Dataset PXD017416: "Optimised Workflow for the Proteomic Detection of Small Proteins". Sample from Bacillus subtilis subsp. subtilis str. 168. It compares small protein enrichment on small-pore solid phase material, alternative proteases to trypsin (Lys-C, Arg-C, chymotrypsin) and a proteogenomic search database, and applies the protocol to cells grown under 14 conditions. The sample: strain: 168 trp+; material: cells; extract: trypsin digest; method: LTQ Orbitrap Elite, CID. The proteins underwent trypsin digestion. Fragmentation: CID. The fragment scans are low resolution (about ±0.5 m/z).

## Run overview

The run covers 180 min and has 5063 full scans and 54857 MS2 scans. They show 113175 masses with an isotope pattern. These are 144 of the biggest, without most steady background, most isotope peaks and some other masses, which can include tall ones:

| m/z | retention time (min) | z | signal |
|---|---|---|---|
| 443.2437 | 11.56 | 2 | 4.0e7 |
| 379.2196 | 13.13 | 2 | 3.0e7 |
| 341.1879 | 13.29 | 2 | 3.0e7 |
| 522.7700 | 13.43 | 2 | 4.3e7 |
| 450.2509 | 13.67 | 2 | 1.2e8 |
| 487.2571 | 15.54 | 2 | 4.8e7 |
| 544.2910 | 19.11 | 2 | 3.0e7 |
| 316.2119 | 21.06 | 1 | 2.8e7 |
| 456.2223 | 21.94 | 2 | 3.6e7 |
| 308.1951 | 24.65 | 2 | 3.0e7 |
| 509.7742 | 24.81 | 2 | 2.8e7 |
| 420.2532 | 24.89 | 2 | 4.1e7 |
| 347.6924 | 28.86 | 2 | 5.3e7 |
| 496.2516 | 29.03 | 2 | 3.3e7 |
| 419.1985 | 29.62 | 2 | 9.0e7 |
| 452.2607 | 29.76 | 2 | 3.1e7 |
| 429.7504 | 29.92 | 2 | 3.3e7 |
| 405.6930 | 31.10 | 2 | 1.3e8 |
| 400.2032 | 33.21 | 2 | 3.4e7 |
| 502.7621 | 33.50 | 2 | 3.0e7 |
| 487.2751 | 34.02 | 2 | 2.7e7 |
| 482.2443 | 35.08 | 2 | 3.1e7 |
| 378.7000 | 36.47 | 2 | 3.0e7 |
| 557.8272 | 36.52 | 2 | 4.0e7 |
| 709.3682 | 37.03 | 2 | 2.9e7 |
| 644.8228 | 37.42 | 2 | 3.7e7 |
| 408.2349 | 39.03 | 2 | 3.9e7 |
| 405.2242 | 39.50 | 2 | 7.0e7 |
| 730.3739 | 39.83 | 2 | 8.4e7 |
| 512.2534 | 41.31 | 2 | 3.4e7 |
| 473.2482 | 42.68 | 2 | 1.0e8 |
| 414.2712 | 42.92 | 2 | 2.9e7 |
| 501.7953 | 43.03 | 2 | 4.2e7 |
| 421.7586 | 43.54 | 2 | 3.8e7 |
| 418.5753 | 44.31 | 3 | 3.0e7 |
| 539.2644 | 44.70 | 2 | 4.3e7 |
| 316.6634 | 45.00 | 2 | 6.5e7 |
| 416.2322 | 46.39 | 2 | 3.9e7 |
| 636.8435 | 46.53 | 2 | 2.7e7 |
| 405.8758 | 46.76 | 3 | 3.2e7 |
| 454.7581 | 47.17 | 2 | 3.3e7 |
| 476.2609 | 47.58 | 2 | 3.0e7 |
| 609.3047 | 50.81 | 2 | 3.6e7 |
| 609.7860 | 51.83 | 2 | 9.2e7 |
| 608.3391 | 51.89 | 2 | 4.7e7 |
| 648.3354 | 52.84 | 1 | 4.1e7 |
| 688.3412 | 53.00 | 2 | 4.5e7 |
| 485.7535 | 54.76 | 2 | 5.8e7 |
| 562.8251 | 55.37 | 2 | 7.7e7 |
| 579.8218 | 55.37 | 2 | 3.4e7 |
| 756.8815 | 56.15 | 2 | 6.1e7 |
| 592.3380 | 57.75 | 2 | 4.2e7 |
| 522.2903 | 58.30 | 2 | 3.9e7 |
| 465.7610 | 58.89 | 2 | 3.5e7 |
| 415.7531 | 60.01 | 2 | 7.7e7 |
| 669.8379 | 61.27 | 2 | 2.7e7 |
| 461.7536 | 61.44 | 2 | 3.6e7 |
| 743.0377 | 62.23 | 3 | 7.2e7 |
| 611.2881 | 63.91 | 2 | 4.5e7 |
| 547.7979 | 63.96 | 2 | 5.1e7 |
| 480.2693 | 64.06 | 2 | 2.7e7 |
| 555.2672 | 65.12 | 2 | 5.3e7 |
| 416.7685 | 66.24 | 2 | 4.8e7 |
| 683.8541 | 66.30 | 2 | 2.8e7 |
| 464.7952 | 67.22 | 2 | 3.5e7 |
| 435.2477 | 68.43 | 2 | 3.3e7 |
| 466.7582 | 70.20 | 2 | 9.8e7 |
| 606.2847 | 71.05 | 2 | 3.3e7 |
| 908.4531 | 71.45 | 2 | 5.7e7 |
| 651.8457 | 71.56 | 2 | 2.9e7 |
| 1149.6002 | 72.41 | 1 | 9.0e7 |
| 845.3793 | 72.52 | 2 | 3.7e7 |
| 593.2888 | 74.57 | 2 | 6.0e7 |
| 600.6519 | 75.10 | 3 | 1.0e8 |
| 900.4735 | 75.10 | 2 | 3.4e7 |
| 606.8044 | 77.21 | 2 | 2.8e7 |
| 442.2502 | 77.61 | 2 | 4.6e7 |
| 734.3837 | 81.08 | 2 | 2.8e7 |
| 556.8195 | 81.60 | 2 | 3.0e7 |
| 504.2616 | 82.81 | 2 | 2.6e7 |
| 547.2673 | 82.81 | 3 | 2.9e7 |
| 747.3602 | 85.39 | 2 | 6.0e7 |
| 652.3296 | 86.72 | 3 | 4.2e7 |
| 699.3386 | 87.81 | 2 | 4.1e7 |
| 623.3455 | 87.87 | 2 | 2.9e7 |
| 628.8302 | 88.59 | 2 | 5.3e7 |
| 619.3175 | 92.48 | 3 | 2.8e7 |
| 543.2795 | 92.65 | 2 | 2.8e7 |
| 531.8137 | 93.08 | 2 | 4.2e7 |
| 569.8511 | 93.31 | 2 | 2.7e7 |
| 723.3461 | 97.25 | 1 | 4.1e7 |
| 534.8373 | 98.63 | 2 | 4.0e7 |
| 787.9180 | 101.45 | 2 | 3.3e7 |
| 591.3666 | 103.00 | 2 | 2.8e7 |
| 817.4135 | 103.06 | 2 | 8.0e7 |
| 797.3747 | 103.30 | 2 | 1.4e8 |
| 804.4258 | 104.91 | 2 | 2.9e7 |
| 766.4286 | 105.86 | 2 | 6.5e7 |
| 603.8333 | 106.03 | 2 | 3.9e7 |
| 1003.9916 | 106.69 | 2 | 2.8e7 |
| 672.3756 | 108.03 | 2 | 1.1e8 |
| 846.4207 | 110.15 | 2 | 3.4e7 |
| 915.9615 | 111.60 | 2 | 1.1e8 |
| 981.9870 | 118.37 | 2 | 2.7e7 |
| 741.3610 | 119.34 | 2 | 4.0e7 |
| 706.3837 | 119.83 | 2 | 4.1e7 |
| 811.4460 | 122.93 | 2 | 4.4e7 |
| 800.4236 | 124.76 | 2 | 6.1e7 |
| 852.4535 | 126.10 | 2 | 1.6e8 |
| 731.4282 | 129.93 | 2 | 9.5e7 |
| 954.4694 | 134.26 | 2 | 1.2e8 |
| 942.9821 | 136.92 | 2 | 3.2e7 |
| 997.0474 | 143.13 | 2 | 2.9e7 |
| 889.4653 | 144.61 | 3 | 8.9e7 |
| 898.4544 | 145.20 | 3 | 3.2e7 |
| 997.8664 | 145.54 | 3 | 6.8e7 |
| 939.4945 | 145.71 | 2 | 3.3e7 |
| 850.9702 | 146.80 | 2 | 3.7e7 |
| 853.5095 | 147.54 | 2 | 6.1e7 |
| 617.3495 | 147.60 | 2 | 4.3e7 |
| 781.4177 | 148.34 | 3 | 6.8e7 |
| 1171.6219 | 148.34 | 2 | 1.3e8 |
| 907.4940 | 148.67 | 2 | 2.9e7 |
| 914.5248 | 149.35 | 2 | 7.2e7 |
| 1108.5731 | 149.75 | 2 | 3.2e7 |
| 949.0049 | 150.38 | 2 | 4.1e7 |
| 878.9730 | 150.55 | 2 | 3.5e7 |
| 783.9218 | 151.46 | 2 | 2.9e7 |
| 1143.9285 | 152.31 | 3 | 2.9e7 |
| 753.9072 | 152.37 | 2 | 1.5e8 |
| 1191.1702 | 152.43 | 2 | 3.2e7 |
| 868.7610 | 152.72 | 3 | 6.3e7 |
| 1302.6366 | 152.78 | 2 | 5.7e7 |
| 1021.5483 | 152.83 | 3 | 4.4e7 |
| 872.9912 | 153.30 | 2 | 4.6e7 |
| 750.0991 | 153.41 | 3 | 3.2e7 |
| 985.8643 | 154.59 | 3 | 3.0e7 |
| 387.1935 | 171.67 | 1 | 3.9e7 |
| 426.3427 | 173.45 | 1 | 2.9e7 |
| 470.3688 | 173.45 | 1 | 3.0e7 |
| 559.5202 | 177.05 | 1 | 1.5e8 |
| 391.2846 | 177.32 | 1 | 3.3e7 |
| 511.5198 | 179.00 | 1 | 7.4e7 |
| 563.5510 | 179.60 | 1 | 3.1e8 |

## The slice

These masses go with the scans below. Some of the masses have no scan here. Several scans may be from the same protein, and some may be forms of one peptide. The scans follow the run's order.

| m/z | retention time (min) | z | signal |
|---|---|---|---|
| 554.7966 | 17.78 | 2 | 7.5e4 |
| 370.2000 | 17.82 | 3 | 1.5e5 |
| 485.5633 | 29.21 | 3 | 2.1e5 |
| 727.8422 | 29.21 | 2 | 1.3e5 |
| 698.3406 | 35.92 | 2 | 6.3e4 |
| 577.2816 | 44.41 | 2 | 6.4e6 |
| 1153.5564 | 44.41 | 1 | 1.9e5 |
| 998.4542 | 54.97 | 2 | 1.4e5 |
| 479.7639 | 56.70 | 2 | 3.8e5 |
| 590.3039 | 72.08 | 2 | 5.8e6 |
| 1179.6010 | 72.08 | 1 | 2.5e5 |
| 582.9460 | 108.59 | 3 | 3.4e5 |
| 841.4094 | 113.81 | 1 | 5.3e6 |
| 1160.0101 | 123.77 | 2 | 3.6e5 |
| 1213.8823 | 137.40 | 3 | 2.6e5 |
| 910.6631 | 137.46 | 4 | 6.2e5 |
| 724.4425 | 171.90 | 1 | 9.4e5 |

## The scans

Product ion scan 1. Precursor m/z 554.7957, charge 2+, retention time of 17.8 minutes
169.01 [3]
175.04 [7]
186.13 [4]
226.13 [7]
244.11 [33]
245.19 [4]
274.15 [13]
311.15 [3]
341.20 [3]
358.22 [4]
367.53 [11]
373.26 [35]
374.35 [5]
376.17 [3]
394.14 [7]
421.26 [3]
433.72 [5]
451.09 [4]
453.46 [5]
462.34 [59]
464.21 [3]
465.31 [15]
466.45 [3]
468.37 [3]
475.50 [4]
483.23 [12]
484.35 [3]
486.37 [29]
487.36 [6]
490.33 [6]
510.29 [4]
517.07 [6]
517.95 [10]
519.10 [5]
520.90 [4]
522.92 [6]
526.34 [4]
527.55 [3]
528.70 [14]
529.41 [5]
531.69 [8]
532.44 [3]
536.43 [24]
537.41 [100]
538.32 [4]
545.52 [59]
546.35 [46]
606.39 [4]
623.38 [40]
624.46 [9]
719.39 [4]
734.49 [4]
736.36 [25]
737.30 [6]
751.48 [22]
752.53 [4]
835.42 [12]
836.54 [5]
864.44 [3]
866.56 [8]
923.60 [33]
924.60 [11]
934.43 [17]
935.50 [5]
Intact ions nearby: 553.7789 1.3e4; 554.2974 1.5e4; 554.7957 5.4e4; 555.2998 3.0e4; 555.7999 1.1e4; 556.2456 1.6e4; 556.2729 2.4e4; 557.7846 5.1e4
Assigned peaks:
y(8)++	462.34
prec-H2O++	545.52
y(5)+	623.38
y(3)+	373.26
y(8)+	923.60
y(4)+	486.37
b(7)+	736.36
y(6)+	751.48
b(9)+	934.43
y(2)+	274.15
b(8)+	835.42
y(8)+ 13C	924.60
y(5)+ 13C	624.46
y(7)+	866.56
b(3)-NH3+	226.13
y(1)+	175.04
b(7)+ 13C	737.30
y(4)+ 13C	487.36
b(9)+ 13C	935.50
b(8)+ 13C	836.54
y(3)+ 13C	374.35
y(7)++	433.72
b(4)+	358.22
y(6)-NH3+	734.49
y(6)+ 13C	752.53
b(7)-NH3+	719.39
b(2)+	186.13
y(9)++	526.34
b(2)-NH3+	169.01
b(4)-NH3+	341.20
y(4)-H2O+	468.37
Sequences that fit: {"GQGDQHIVVR": "99%"}
Source protein: Chaperone protein DnaJ (dnaJ, P17631)

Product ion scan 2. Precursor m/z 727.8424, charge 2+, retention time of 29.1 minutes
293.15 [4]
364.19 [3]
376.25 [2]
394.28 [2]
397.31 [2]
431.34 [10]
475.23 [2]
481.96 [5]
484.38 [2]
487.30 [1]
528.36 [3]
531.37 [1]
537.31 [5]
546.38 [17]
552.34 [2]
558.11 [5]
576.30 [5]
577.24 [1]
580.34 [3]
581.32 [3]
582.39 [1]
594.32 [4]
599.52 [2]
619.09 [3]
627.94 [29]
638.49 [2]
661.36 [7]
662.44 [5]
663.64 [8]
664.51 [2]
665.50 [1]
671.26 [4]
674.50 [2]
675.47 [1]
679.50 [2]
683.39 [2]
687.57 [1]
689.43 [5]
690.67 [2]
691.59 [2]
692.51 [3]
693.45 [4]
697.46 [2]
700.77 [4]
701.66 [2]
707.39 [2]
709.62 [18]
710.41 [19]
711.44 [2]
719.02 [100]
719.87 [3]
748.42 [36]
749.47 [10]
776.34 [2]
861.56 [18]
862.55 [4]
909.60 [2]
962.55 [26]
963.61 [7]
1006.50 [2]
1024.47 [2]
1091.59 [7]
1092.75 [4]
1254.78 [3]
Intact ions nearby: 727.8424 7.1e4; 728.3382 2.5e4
Assigned peaks:
prec-H2O++	719.02
y(6)+	748.42
y(10)++	627.94
y(8)+	962.55
y(7)+	861.56
y(4)+	546.38
y(6)+ 13C	749.47
y(3)+	431.34
y(11)++	663.64
y(9)+	1091.59
y(5)+	661.36
y(8)+ 13C	963.61
b(6)-H2O+	689.43
b(5)-H2O+	576.30
y(8)++	481.96
y(7)+ 13C	862.55
b(5)+	594.32
y(9)+ 13C	1092.75
b(3)+	364.19
y(4)-H2O+	528.36
y(10)+	1254.78
b(4)-H2O+	475.23
b(7)-H2O+	776.34
b(6)+	707.39
b(9)+	1024.47
b(9)-H2O+	1006.50
b(5)-H2O+ 13C	577.24
Sequences that fit: {"EAYETLSDDQKR": "99%"}
Source protein: Chaperone protein DnaJ (dnaJ, P17631)

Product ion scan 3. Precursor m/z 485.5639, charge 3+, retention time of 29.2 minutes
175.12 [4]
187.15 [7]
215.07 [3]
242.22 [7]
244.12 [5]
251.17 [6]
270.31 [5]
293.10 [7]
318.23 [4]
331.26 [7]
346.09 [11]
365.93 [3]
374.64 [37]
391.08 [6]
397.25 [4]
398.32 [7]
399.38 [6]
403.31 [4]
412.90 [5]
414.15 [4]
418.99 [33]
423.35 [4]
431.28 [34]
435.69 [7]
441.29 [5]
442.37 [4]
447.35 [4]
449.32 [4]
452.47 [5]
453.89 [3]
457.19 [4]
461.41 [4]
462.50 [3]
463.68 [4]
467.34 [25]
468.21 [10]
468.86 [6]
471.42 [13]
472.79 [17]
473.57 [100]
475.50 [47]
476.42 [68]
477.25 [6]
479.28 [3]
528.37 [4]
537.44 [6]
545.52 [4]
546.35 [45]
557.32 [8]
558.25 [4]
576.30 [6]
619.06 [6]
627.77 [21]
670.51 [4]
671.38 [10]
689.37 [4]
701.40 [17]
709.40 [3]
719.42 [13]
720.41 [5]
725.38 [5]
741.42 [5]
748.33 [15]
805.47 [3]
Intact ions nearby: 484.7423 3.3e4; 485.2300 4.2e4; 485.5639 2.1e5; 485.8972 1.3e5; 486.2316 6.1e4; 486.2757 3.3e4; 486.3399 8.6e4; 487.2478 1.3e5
Same neutral mass as scan 2, in a different charge state and at about the same time. Recurring here: that scan's y(3)+, y(4)+, y(6)+ and y(10)++.
Assigned peaks:
y(4)+	546.35
y(6)++	374.64
y(3)+	431.28
y(10)+++	418.99
y(10)++	627.77
y(8)-H2O++	472.79
y(6)+	748.33
b(3)-H2O+	346.09
y(1)+	175.12
Sequences that fit: {"EAYETLSDDQKR": "99%"}
Source protein: Chaperone protein DnaJ (dnaJ, P17631)

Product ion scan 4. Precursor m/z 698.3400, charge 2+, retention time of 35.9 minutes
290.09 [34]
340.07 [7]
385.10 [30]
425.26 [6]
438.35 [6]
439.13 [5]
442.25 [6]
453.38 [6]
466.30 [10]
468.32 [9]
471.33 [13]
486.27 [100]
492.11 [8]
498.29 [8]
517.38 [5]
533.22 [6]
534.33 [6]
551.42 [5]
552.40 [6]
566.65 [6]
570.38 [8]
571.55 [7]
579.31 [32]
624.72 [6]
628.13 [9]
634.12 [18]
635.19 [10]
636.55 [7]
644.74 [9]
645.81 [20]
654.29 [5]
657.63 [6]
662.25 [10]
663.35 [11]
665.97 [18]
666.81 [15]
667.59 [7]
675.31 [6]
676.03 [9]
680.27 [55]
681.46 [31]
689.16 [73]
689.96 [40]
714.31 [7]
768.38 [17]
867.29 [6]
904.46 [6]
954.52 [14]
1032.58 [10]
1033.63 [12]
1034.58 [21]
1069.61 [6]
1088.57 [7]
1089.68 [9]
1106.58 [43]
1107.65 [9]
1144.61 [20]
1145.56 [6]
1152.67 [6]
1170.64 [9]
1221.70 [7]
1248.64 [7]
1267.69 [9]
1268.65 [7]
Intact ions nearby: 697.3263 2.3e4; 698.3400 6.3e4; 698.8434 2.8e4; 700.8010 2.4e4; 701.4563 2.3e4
Assigned peaks:
prec-H2O++	689.16
b(10)+	1106.58
y(2)+	290.09
y(6)++	385.10
y(6)+	768.38
y(8)+	954.52
b(10)+ 13C	1107.65
y(11)+	1267.69
b(10)-NH3+	1089.68
b(6)+	628.13
y(10)+	1170.64
y(4)+	492.11
b(10)-H2O+	1088.57
b(11)+	1221.70
y(11)+ 13C	1268.65
b(8)+	904.46
y(9)+	1069.61
y(10)-H2O+	1152.67
y(7)+	867.29
b(4)+	442.25
b(4)-NH3+	425.26
Sequences that fit: {"KPTDSVYISN[Deamidated]DR": "99%"}
Source protein: 5-deoxy-glucuronate isomerase (iolB, P42413)

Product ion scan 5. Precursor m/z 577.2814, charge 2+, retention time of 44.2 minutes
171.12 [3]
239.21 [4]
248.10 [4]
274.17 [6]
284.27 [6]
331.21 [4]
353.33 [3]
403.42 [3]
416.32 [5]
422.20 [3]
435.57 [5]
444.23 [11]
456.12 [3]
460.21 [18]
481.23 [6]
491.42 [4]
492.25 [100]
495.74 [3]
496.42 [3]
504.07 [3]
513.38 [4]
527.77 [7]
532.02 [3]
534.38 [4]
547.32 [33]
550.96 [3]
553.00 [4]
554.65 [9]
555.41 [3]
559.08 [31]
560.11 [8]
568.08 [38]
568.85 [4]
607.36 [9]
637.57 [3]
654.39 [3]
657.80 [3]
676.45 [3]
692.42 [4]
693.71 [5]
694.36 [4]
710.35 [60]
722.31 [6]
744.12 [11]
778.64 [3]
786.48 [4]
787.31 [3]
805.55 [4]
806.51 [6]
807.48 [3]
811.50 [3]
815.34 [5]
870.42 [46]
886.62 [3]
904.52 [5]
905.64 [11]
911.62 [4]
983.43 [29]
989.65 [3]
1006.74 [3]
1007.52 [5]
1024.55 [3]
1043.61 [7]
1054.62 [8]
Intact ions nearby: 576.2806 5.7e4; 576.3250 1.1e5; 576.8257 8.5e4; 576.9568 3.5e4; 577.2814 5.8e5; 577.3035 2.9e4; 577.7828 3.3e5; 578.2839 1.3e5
Assigned peaks:
y(8)++	492.25
y(6)+	710.35
y(7)+	870.42
prec-H2O++	568.08
y(5)+	547.32
y(8)+	983.43
y(4)+	460.21
b(4)+	444.23
b(5)+	607.36
y(9)+	1054.62
y(9)++	527.77
b(3)+	284.27
y(5)++	274.17
a(4)+	416.32
b(9)+	1007.52
b(6)+	694.36
y(6)-H2O+	692.42
b(6)-H2O+	676.45
b(2)+	171.12
Sequences that fit: {"VALC[Carbamidomethyl]YSPSEK": "99%"}
Source protein: 5-deoxy-glucuronate isomerase (iolB, P42413)

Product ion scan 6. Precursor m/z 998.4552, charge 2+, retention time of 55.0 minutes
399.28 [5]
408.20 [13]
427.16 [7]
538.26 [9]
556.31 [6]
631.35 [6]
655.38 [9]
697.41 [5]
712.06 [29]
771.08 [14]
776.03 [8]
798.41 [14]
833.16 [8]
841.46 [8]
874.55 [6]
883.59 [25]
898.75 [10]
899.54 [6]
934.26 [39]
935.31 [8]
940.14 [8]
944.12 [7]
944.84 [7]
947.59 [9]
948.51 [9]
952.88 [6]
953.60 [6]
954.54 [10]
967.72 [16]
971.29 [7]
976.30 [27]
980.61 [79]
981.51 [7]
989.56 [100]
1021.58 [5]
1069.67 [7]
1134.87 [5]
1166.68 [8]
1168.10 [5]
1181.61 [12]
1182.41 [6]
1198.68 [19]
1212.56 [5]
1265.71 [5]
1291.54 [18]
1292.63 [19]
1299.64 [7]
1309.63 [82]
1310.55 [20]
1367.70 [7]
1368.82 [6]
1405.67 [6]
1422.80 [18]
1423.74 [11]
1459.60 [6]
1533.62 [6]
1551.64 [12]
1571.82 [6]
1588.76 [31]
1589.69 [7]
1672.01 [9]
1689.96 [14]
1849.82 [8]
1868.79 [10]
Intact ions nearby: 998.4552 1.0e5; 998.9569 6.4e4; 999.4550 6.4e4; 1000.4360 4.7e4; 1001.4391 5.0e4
Assigned peaks:
prec-H2O++	989.56
y(10)+	1309.63
y(15)++	934.26
b(13)+	1588.76
y(11)++	712.06
y(14)++	883.59
y(10)+ 13C	1310.55
b(10)+	1198.68
y(10)-NH3+	1292.63
y(10)-H2O+	1291.54
y(11)+	1422.80
b(14)+	1689.96
y(6)+	798.41
y(3)+	408.20
b(10)-NH3+	1181.61
y(12)+	1551.64
y(11)+ 13C	1423.74
y(10)++	655.38
y(13)++	833.16
b(4)-H2O+	427.16
b(13)+ 13C	1589.69
b(9)+	1069.67
b(11)+	1299.64
y(12)-H2O+	1533.62
y(11)-NH3+	1405.67
b(13)-NH3+	1571.82
b(12)+	1459.60
b(5)-H2O+	556.31
y(14)-H2O++	874.55
y(5)+	697.41
y(9)+	1212.56
Sequences that fit: {"ETTIEIPREETC[Carbamidomethyl]ETC[Carbamidomethyl]K": "99%"}
Source protein: Chaperone protein DnaJ (dnaJ, P17631)

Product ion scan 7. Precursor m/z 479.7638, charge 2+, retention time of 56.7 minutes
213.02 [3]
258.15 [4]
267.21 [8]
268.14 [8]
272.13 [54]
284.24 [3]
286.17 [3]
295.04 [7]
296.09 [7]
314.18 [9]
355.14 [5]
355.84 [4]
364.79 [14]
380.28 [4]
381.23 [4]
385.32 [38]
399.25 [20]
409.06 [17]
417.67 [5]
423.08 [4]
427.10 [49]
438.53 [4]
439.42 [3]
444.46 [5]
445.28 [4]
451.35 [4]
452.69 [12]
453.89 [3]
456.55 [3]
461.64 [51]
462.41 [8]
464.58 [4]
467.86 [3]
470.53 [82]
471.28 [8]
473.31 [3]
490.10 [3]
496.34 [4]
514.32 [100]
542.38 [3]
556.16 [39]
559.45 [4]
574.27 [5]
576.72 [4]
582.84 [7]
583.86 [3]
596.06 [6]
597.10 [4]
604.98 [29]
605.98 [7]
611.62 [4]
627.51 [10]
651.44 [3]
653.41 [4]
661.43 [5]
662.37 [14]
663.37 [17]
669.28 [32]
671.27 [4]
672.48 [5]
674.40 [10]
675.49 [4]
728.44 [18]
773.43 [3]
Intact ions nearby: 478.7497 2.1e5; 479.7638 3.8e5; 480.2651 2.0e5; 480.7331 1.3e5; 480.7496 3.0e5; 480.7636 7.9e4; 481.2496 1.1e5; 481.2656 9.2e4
Against scan 6, this peptide measures about 1037.38 Da lighter. Moved by the same mass, divided by the ion's charge: scan 6's y(10)+ to 272.13 (y(2)+ here), y(11)+ to 385.32 (y(3)+ here), y(12)+ to 514.32 (y(4)+ here), y(14)++ to 364.79 (y(6)++ here).
Assigned peaks:
y(4)+	514.32
prec-H2O++	470.53
y(2)+	272.13
y(3)+	385.32
b(6)-H2O+	669.28
y(6)+	728.44
y(6)++	364.79
y(5)+	627.51
b(3)-H2O+	314.18
b(5)+	574.27
b(4)+	445.28
y(4)-H2O+	496.34
b(2)-H2O+	213.02
Sequences that fit: {"ETTIEIPR": "85%", "anything else": "15%"}
Source protein: Chaperone protein DnaJ (dnaJ, P17631)

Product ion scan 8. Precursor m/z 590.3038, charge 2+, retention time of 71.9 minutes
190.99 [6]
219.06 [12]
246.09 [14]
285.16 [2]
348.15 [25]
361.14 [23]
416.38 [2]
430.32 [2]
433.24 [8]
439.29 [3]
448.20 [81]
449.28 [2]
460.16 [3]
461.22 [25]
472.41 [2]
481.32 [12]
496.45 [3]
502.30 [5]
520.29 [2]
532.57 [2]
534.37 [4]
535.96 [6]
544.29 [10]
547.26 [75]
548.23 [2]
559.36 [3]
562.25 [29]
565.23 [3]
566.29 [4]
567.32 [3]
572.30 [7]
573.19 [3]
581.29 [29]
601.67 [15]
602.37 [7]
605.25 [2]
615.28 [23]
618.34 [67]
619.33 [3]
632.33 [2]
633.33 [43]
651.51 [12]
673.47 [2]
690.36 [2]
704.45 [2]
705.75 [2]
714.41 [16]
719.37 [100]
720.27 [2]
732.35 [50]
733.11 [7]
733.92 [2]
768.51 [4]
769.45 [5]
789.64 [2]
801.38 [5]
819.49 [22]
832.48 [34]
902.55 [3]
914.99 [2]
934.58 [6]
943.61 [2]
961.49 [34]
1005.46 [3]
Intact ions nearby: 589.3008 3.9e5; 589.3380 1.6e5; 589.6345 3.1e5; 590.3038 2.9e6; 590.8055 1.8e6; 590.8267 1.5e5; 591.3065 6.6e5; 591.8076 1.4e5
Assigned peaks:
y(7)+	719.37
y(4)+	448.20
y(5)+	547.26
y(6)+	618.34
b(7)+	732.35
b(6)+	633.33
y(9)+	961.49
y(8)+	832.48
b(5)+	562.25
prec-H2O++	581.29
b(4)+	461.22
b(3)+	348.15
y(3)+	361.14
b(6)-H2O+	615.28
b(8)+	819.49
b(7)-H2O+	714.41
y(2)+	246.09
b(2)+	219.06
y(9)++	481.32
b(5)-H2O+	544.29
a(4)+	433.24
b(9)+	934.58
b(8)-H2O+	801.38
a(5)+	534.37
y(6)+ 13C	619.33
b(10)+	1005.46
a(7)+	704.45
y(4)+ 13C	449.28
y(7)+ 13C	720.27
y(5)+ 13C	548.23
Sequences that fit: {"AFEITAVSDAR": "99%"}
Source protein: 5-deoxy-glucuronate isomerase (iolB, P42413)

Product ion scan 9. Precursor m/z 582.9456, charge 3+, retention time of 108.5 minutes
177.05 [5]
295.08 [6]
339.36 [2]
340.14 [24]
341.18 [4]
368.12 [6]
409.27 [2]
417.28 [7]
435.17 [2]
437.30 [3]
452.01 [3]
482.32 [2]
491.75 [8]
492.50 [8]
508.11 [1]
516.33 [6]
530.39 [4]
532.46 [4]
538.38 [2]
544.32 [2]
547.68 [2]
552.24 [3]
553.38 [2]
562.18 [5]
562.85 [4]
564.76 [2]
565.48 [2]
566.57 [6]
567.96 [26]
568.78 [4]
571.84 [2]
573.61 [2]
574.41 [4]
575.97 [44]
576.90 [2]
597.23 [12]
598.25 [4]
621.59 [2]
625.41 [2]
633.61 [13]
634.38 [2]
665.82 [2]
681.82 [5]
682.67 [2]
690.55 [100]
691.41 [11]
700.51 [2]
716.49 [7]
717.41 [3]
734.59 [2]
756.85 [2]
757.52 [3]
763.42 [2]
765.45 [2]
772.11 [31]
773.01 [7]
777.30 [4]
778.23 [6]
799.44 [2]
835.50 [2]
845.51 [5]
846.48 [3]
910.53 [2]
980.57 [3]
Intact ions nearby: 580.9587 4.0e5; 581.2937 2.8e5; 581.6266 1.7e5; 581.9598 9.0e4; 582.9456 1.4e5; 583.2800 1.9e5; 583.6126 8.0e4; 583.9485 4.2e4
Assigned peaks:
y(11)++	690.55
y(9)++	575.97
y(12)++	772.11
a(2)+	340.14
y(10)++	633.61
b(4)+	597.23
y(7)++	491.75
y(5)+	716.49
y(3)+	417.28
b(2)+	368.12
b(8)++	516.33
y(6)+	845.51
a(1)+	177.05
y(4)+	530.39
b(4)+ 13C	598.25
y(6)+ 13C	846.48
y(5)+ 13C	717.41
b(10)++	665.82
b(3)+	482.32
Sequences that fit: {"[Carbamidomethyl]-FYNDPAHEWILER": "85%", "anything else": "15%"}
Source protein: 5-deoxy-glucuronate isomerase (iolB, P42413)

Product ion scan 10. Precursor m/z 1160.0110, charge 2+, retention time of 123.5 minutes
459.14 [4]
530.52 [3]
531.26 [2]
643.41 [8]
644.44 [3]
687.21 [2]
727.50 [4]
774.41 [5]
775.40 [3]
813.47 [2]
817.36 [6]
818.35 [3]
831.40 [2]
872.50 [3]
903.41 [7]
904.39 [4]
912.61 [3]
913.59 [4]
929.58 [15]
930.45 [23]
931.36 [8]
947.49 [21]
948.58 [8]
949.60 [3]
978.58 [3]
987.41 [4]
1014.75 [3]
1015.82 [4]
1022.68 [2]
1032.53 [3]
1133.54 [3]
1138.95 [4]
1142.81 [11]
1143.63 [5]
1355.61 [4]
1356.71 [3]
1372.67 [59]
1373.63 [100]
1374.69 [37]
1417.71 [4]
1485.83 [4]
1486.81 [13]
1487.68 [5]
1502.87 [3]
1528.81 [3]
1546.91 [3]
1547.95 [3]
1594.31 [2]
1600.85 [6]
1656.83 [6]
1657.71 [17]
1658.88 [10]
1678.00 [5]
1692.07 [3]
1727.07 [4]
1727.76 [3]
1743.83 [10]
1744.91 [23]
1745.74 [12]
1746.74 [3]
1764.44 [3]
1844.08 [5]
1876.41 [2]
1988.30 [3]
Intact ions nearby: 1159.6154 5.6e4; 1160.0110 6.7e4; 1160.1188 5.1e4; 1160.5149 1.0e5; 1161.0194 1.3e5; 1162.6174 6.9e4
Assigned peaks:
y(11)+	1372.67
b(9)-NH3+	930.45
b(9)+	947.49
b(9)-H2O+	929.58
y(15)+	1743.83
b(9)-NH3+ 13C	931.36
b(9)+ 13C	948.58
y(5)+	643.41
y(7)+	903.41
y(14)+	1656.83
b(8)-NH3+	817.36
y(6)+	774.41
b(4)-H2O+	459.14
y(7)+ 13C	904.39
y(12)+	1485.83
y(11)-NH3+	1355.61
y(5)+ 13C	644.44
b(8)-NH3+ 13C	818.35
y(11)-NH3+ 13C	1356.71
y(15)++	872.50
y(6)+ 13C	775.40
b(14)-NH3+	1528.81
Sequences that fit: {"EFAEVSGNLPDEQEMSFFDK": "90%"}
Source protein: Chaperone protein DnaJ (dnaJ, P17631)

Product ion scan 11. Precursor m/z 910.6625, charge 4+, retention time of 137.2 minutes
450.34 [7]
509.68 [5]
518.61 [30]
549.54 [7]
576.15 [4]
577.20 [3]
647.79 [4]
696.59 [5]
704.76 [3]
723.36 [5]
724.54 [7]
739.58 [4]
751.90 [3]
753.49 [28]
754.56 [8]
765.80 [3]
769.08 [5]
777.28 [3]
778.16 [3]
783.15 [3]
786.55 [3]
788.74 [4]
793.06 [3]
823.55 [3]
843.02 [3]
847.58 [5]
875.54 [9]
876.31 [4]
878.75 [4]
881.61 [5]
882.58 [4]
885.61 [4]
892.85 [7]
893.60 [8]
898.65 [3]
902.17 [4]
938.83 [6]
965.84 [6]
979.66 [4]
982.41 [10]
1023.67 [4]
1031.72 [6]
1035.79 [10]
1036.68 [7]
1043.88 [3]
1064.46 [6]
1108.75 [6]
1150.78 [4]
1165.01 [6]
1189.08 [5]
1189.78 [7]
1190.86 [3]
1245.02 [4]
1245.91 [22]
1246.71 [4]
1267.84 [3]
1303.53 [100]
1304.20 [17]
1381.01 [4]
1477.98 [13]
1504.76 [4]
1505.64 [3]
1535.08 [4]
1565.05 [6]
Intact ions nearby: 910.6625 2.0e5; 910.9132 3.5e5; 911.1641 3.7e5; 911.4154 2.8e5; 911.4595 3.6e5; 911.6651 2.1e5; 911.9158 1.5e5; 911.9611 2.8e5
Assigned peaks:
b(21)++	1303.53
y(9)++	518.61
y(6)+	753.49
b(20)++	1245.91
b(25)+++	982.41
y(9)+	1035.79
y(6)+ 13C	754.56
y(4)+	549.54
y(9)+ 13C	1036.68
y(3)+	450.34
y(7)+	881.61
b(6)+	723.36
b(19)++	1189.08
y(5)+	696.59
y(10)+	1150.78
Sequences that fit: {"HDQDNLPEESFLEETYYHELDPGQGFVFQR": "90%"}
Source protein: 5-deoxy-glucuronate isomerase (iolB, P42413)

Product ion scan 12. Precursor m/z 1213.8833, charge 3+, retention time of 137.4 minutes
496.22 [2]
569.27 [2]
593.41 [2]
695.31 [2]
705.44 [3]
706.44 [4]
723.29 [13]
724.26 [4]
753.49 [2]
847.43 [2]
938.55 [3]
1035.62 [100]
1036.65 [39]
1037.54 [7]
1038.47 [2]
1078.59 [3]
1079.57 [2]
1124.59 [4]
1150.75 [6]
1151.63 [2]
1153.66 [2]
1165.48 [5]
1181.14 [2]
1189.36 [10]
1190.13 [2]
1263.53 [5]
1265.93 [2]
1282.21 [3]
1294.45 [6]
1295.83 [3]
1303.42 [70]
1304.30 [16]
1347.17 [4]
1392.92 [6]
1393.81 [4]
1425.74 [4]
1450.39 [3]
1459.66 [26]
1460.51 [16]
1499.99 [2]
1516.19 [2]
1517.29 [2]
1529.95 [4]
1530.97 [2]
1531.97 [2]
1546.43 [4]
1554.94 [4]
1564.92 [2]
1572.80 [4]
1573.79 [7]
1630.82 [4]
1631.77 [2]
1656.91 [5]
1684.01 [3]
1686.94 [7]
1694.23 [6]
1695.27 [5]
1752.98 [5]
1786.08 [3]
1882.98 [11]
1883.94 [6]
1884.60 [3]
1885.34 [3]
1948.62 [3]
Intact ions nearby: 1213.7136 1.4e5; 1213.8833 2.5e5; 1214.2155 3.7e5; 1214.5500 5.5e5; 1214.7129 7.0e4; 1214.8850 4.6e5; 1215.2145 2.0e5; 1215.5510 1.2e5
Same neutral mass as scan 11, at another charge and at about the same time. Recurring here: that scan's b(6)+, b(19)++, b(21)++, y(6)+, y(9)+ and y(10)+.
Assigned peaks:
y(9)+	1035.62
b(21)++	1303.42
y(9)+ 13C	1036.65
y(24)++	1459.66
b(6)+	723.29
b(19)++	1189.36
y(10)+	1150.75
y(12)+	1392.92
b(10)+	1165.48
b(12)+	1425.74
y(26)++	1572.80
b(6)+ 13C	724.26
b(26)++	1546.43
y(12)+ 13C	1393.81
b(6)-NH3+	706.44
y(13)+	1529.95
b(13)+	1554.94
b(6)-H2O+	705.44
y(8)+	938.55
b(9)+	1078.59
b(4)+	496.22
y(13)+ 13C	1530.97
b(9)+ 13C	1079.57
y(10)+ 13C	1151.63
y(6)+	753.49
Sequences that fit: {"HDQDNLPEESFLEETYYHELDPGQGFVFQR": "99%"}
Source protein: 5-deoxy-glucuronate isomerase (iolB, P42413)

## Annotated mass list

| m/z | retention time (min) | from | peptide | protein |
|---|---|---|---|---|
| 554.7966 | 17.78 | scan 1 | GQGDQHIVVR | dnaJ |
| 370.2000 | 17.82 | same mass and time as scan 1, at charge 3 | GQGDQHIVVR | dnaJ |
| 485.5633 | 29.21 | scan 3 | EAYETLSDDQKR | dnaJ |
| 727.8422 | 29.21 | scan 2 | EAYETLSDDQKR | dnaJ |
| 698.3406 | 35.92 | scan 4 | KPTDSVYISN[Deamidated]DR | iolB |
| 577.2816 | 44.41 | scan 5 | VALC[Carbamidomethyl]YSPSEK | iolB |
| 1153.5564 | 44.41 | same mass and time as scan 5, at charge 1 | VALC[Carbamidomethyl]YSPSEK | iolB |
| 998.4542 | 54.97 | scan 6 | ETTIEIPREETC[Carbamidomethyl]ETC[Carbamidomethyl]K | dnaJ |
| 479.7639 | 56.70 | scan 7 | ETTIEIPR | dnaJ |
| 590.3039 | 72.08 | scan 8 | AFEITAVSDAR | iolB |
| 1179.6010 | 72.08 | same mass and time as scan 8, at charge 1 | AFEITAVSDAR | iolB |
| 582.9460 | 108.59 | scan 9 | [Carbamidomethyl]-FYNDPAHEWILER | iolB |
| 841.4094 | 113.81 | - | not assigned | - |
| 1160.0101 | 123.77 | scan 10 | EFAEVSGNLPDEQEMSFFDK | dnaJ |
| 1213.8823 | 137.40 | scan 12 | HDQDNLPEESFLEETYYHELDPGQGFVFQR | iolB |
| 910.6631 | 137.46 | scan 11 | HDQDNLPEESFLEETYYHELDPGQGFVFQR | iolB |
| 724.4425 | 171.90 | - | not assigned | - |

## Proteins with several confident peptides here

- Scans 1, 2, 3, 6, 7 and 10: 5 peptides of Chaperone protein DnaJ (dnaJ, P17631). These scans cover residues 51-62, 134-149, 322-331 and 348-367 of its 375 residues.
- Scans 4, 5, 8, 9, 11 and 12: 5 peptides of 5-deoxy-glucuronate isomerase (iolB, P42413). These scans cover residues 86-118, 178-207 and 259-271 of its 271 residues.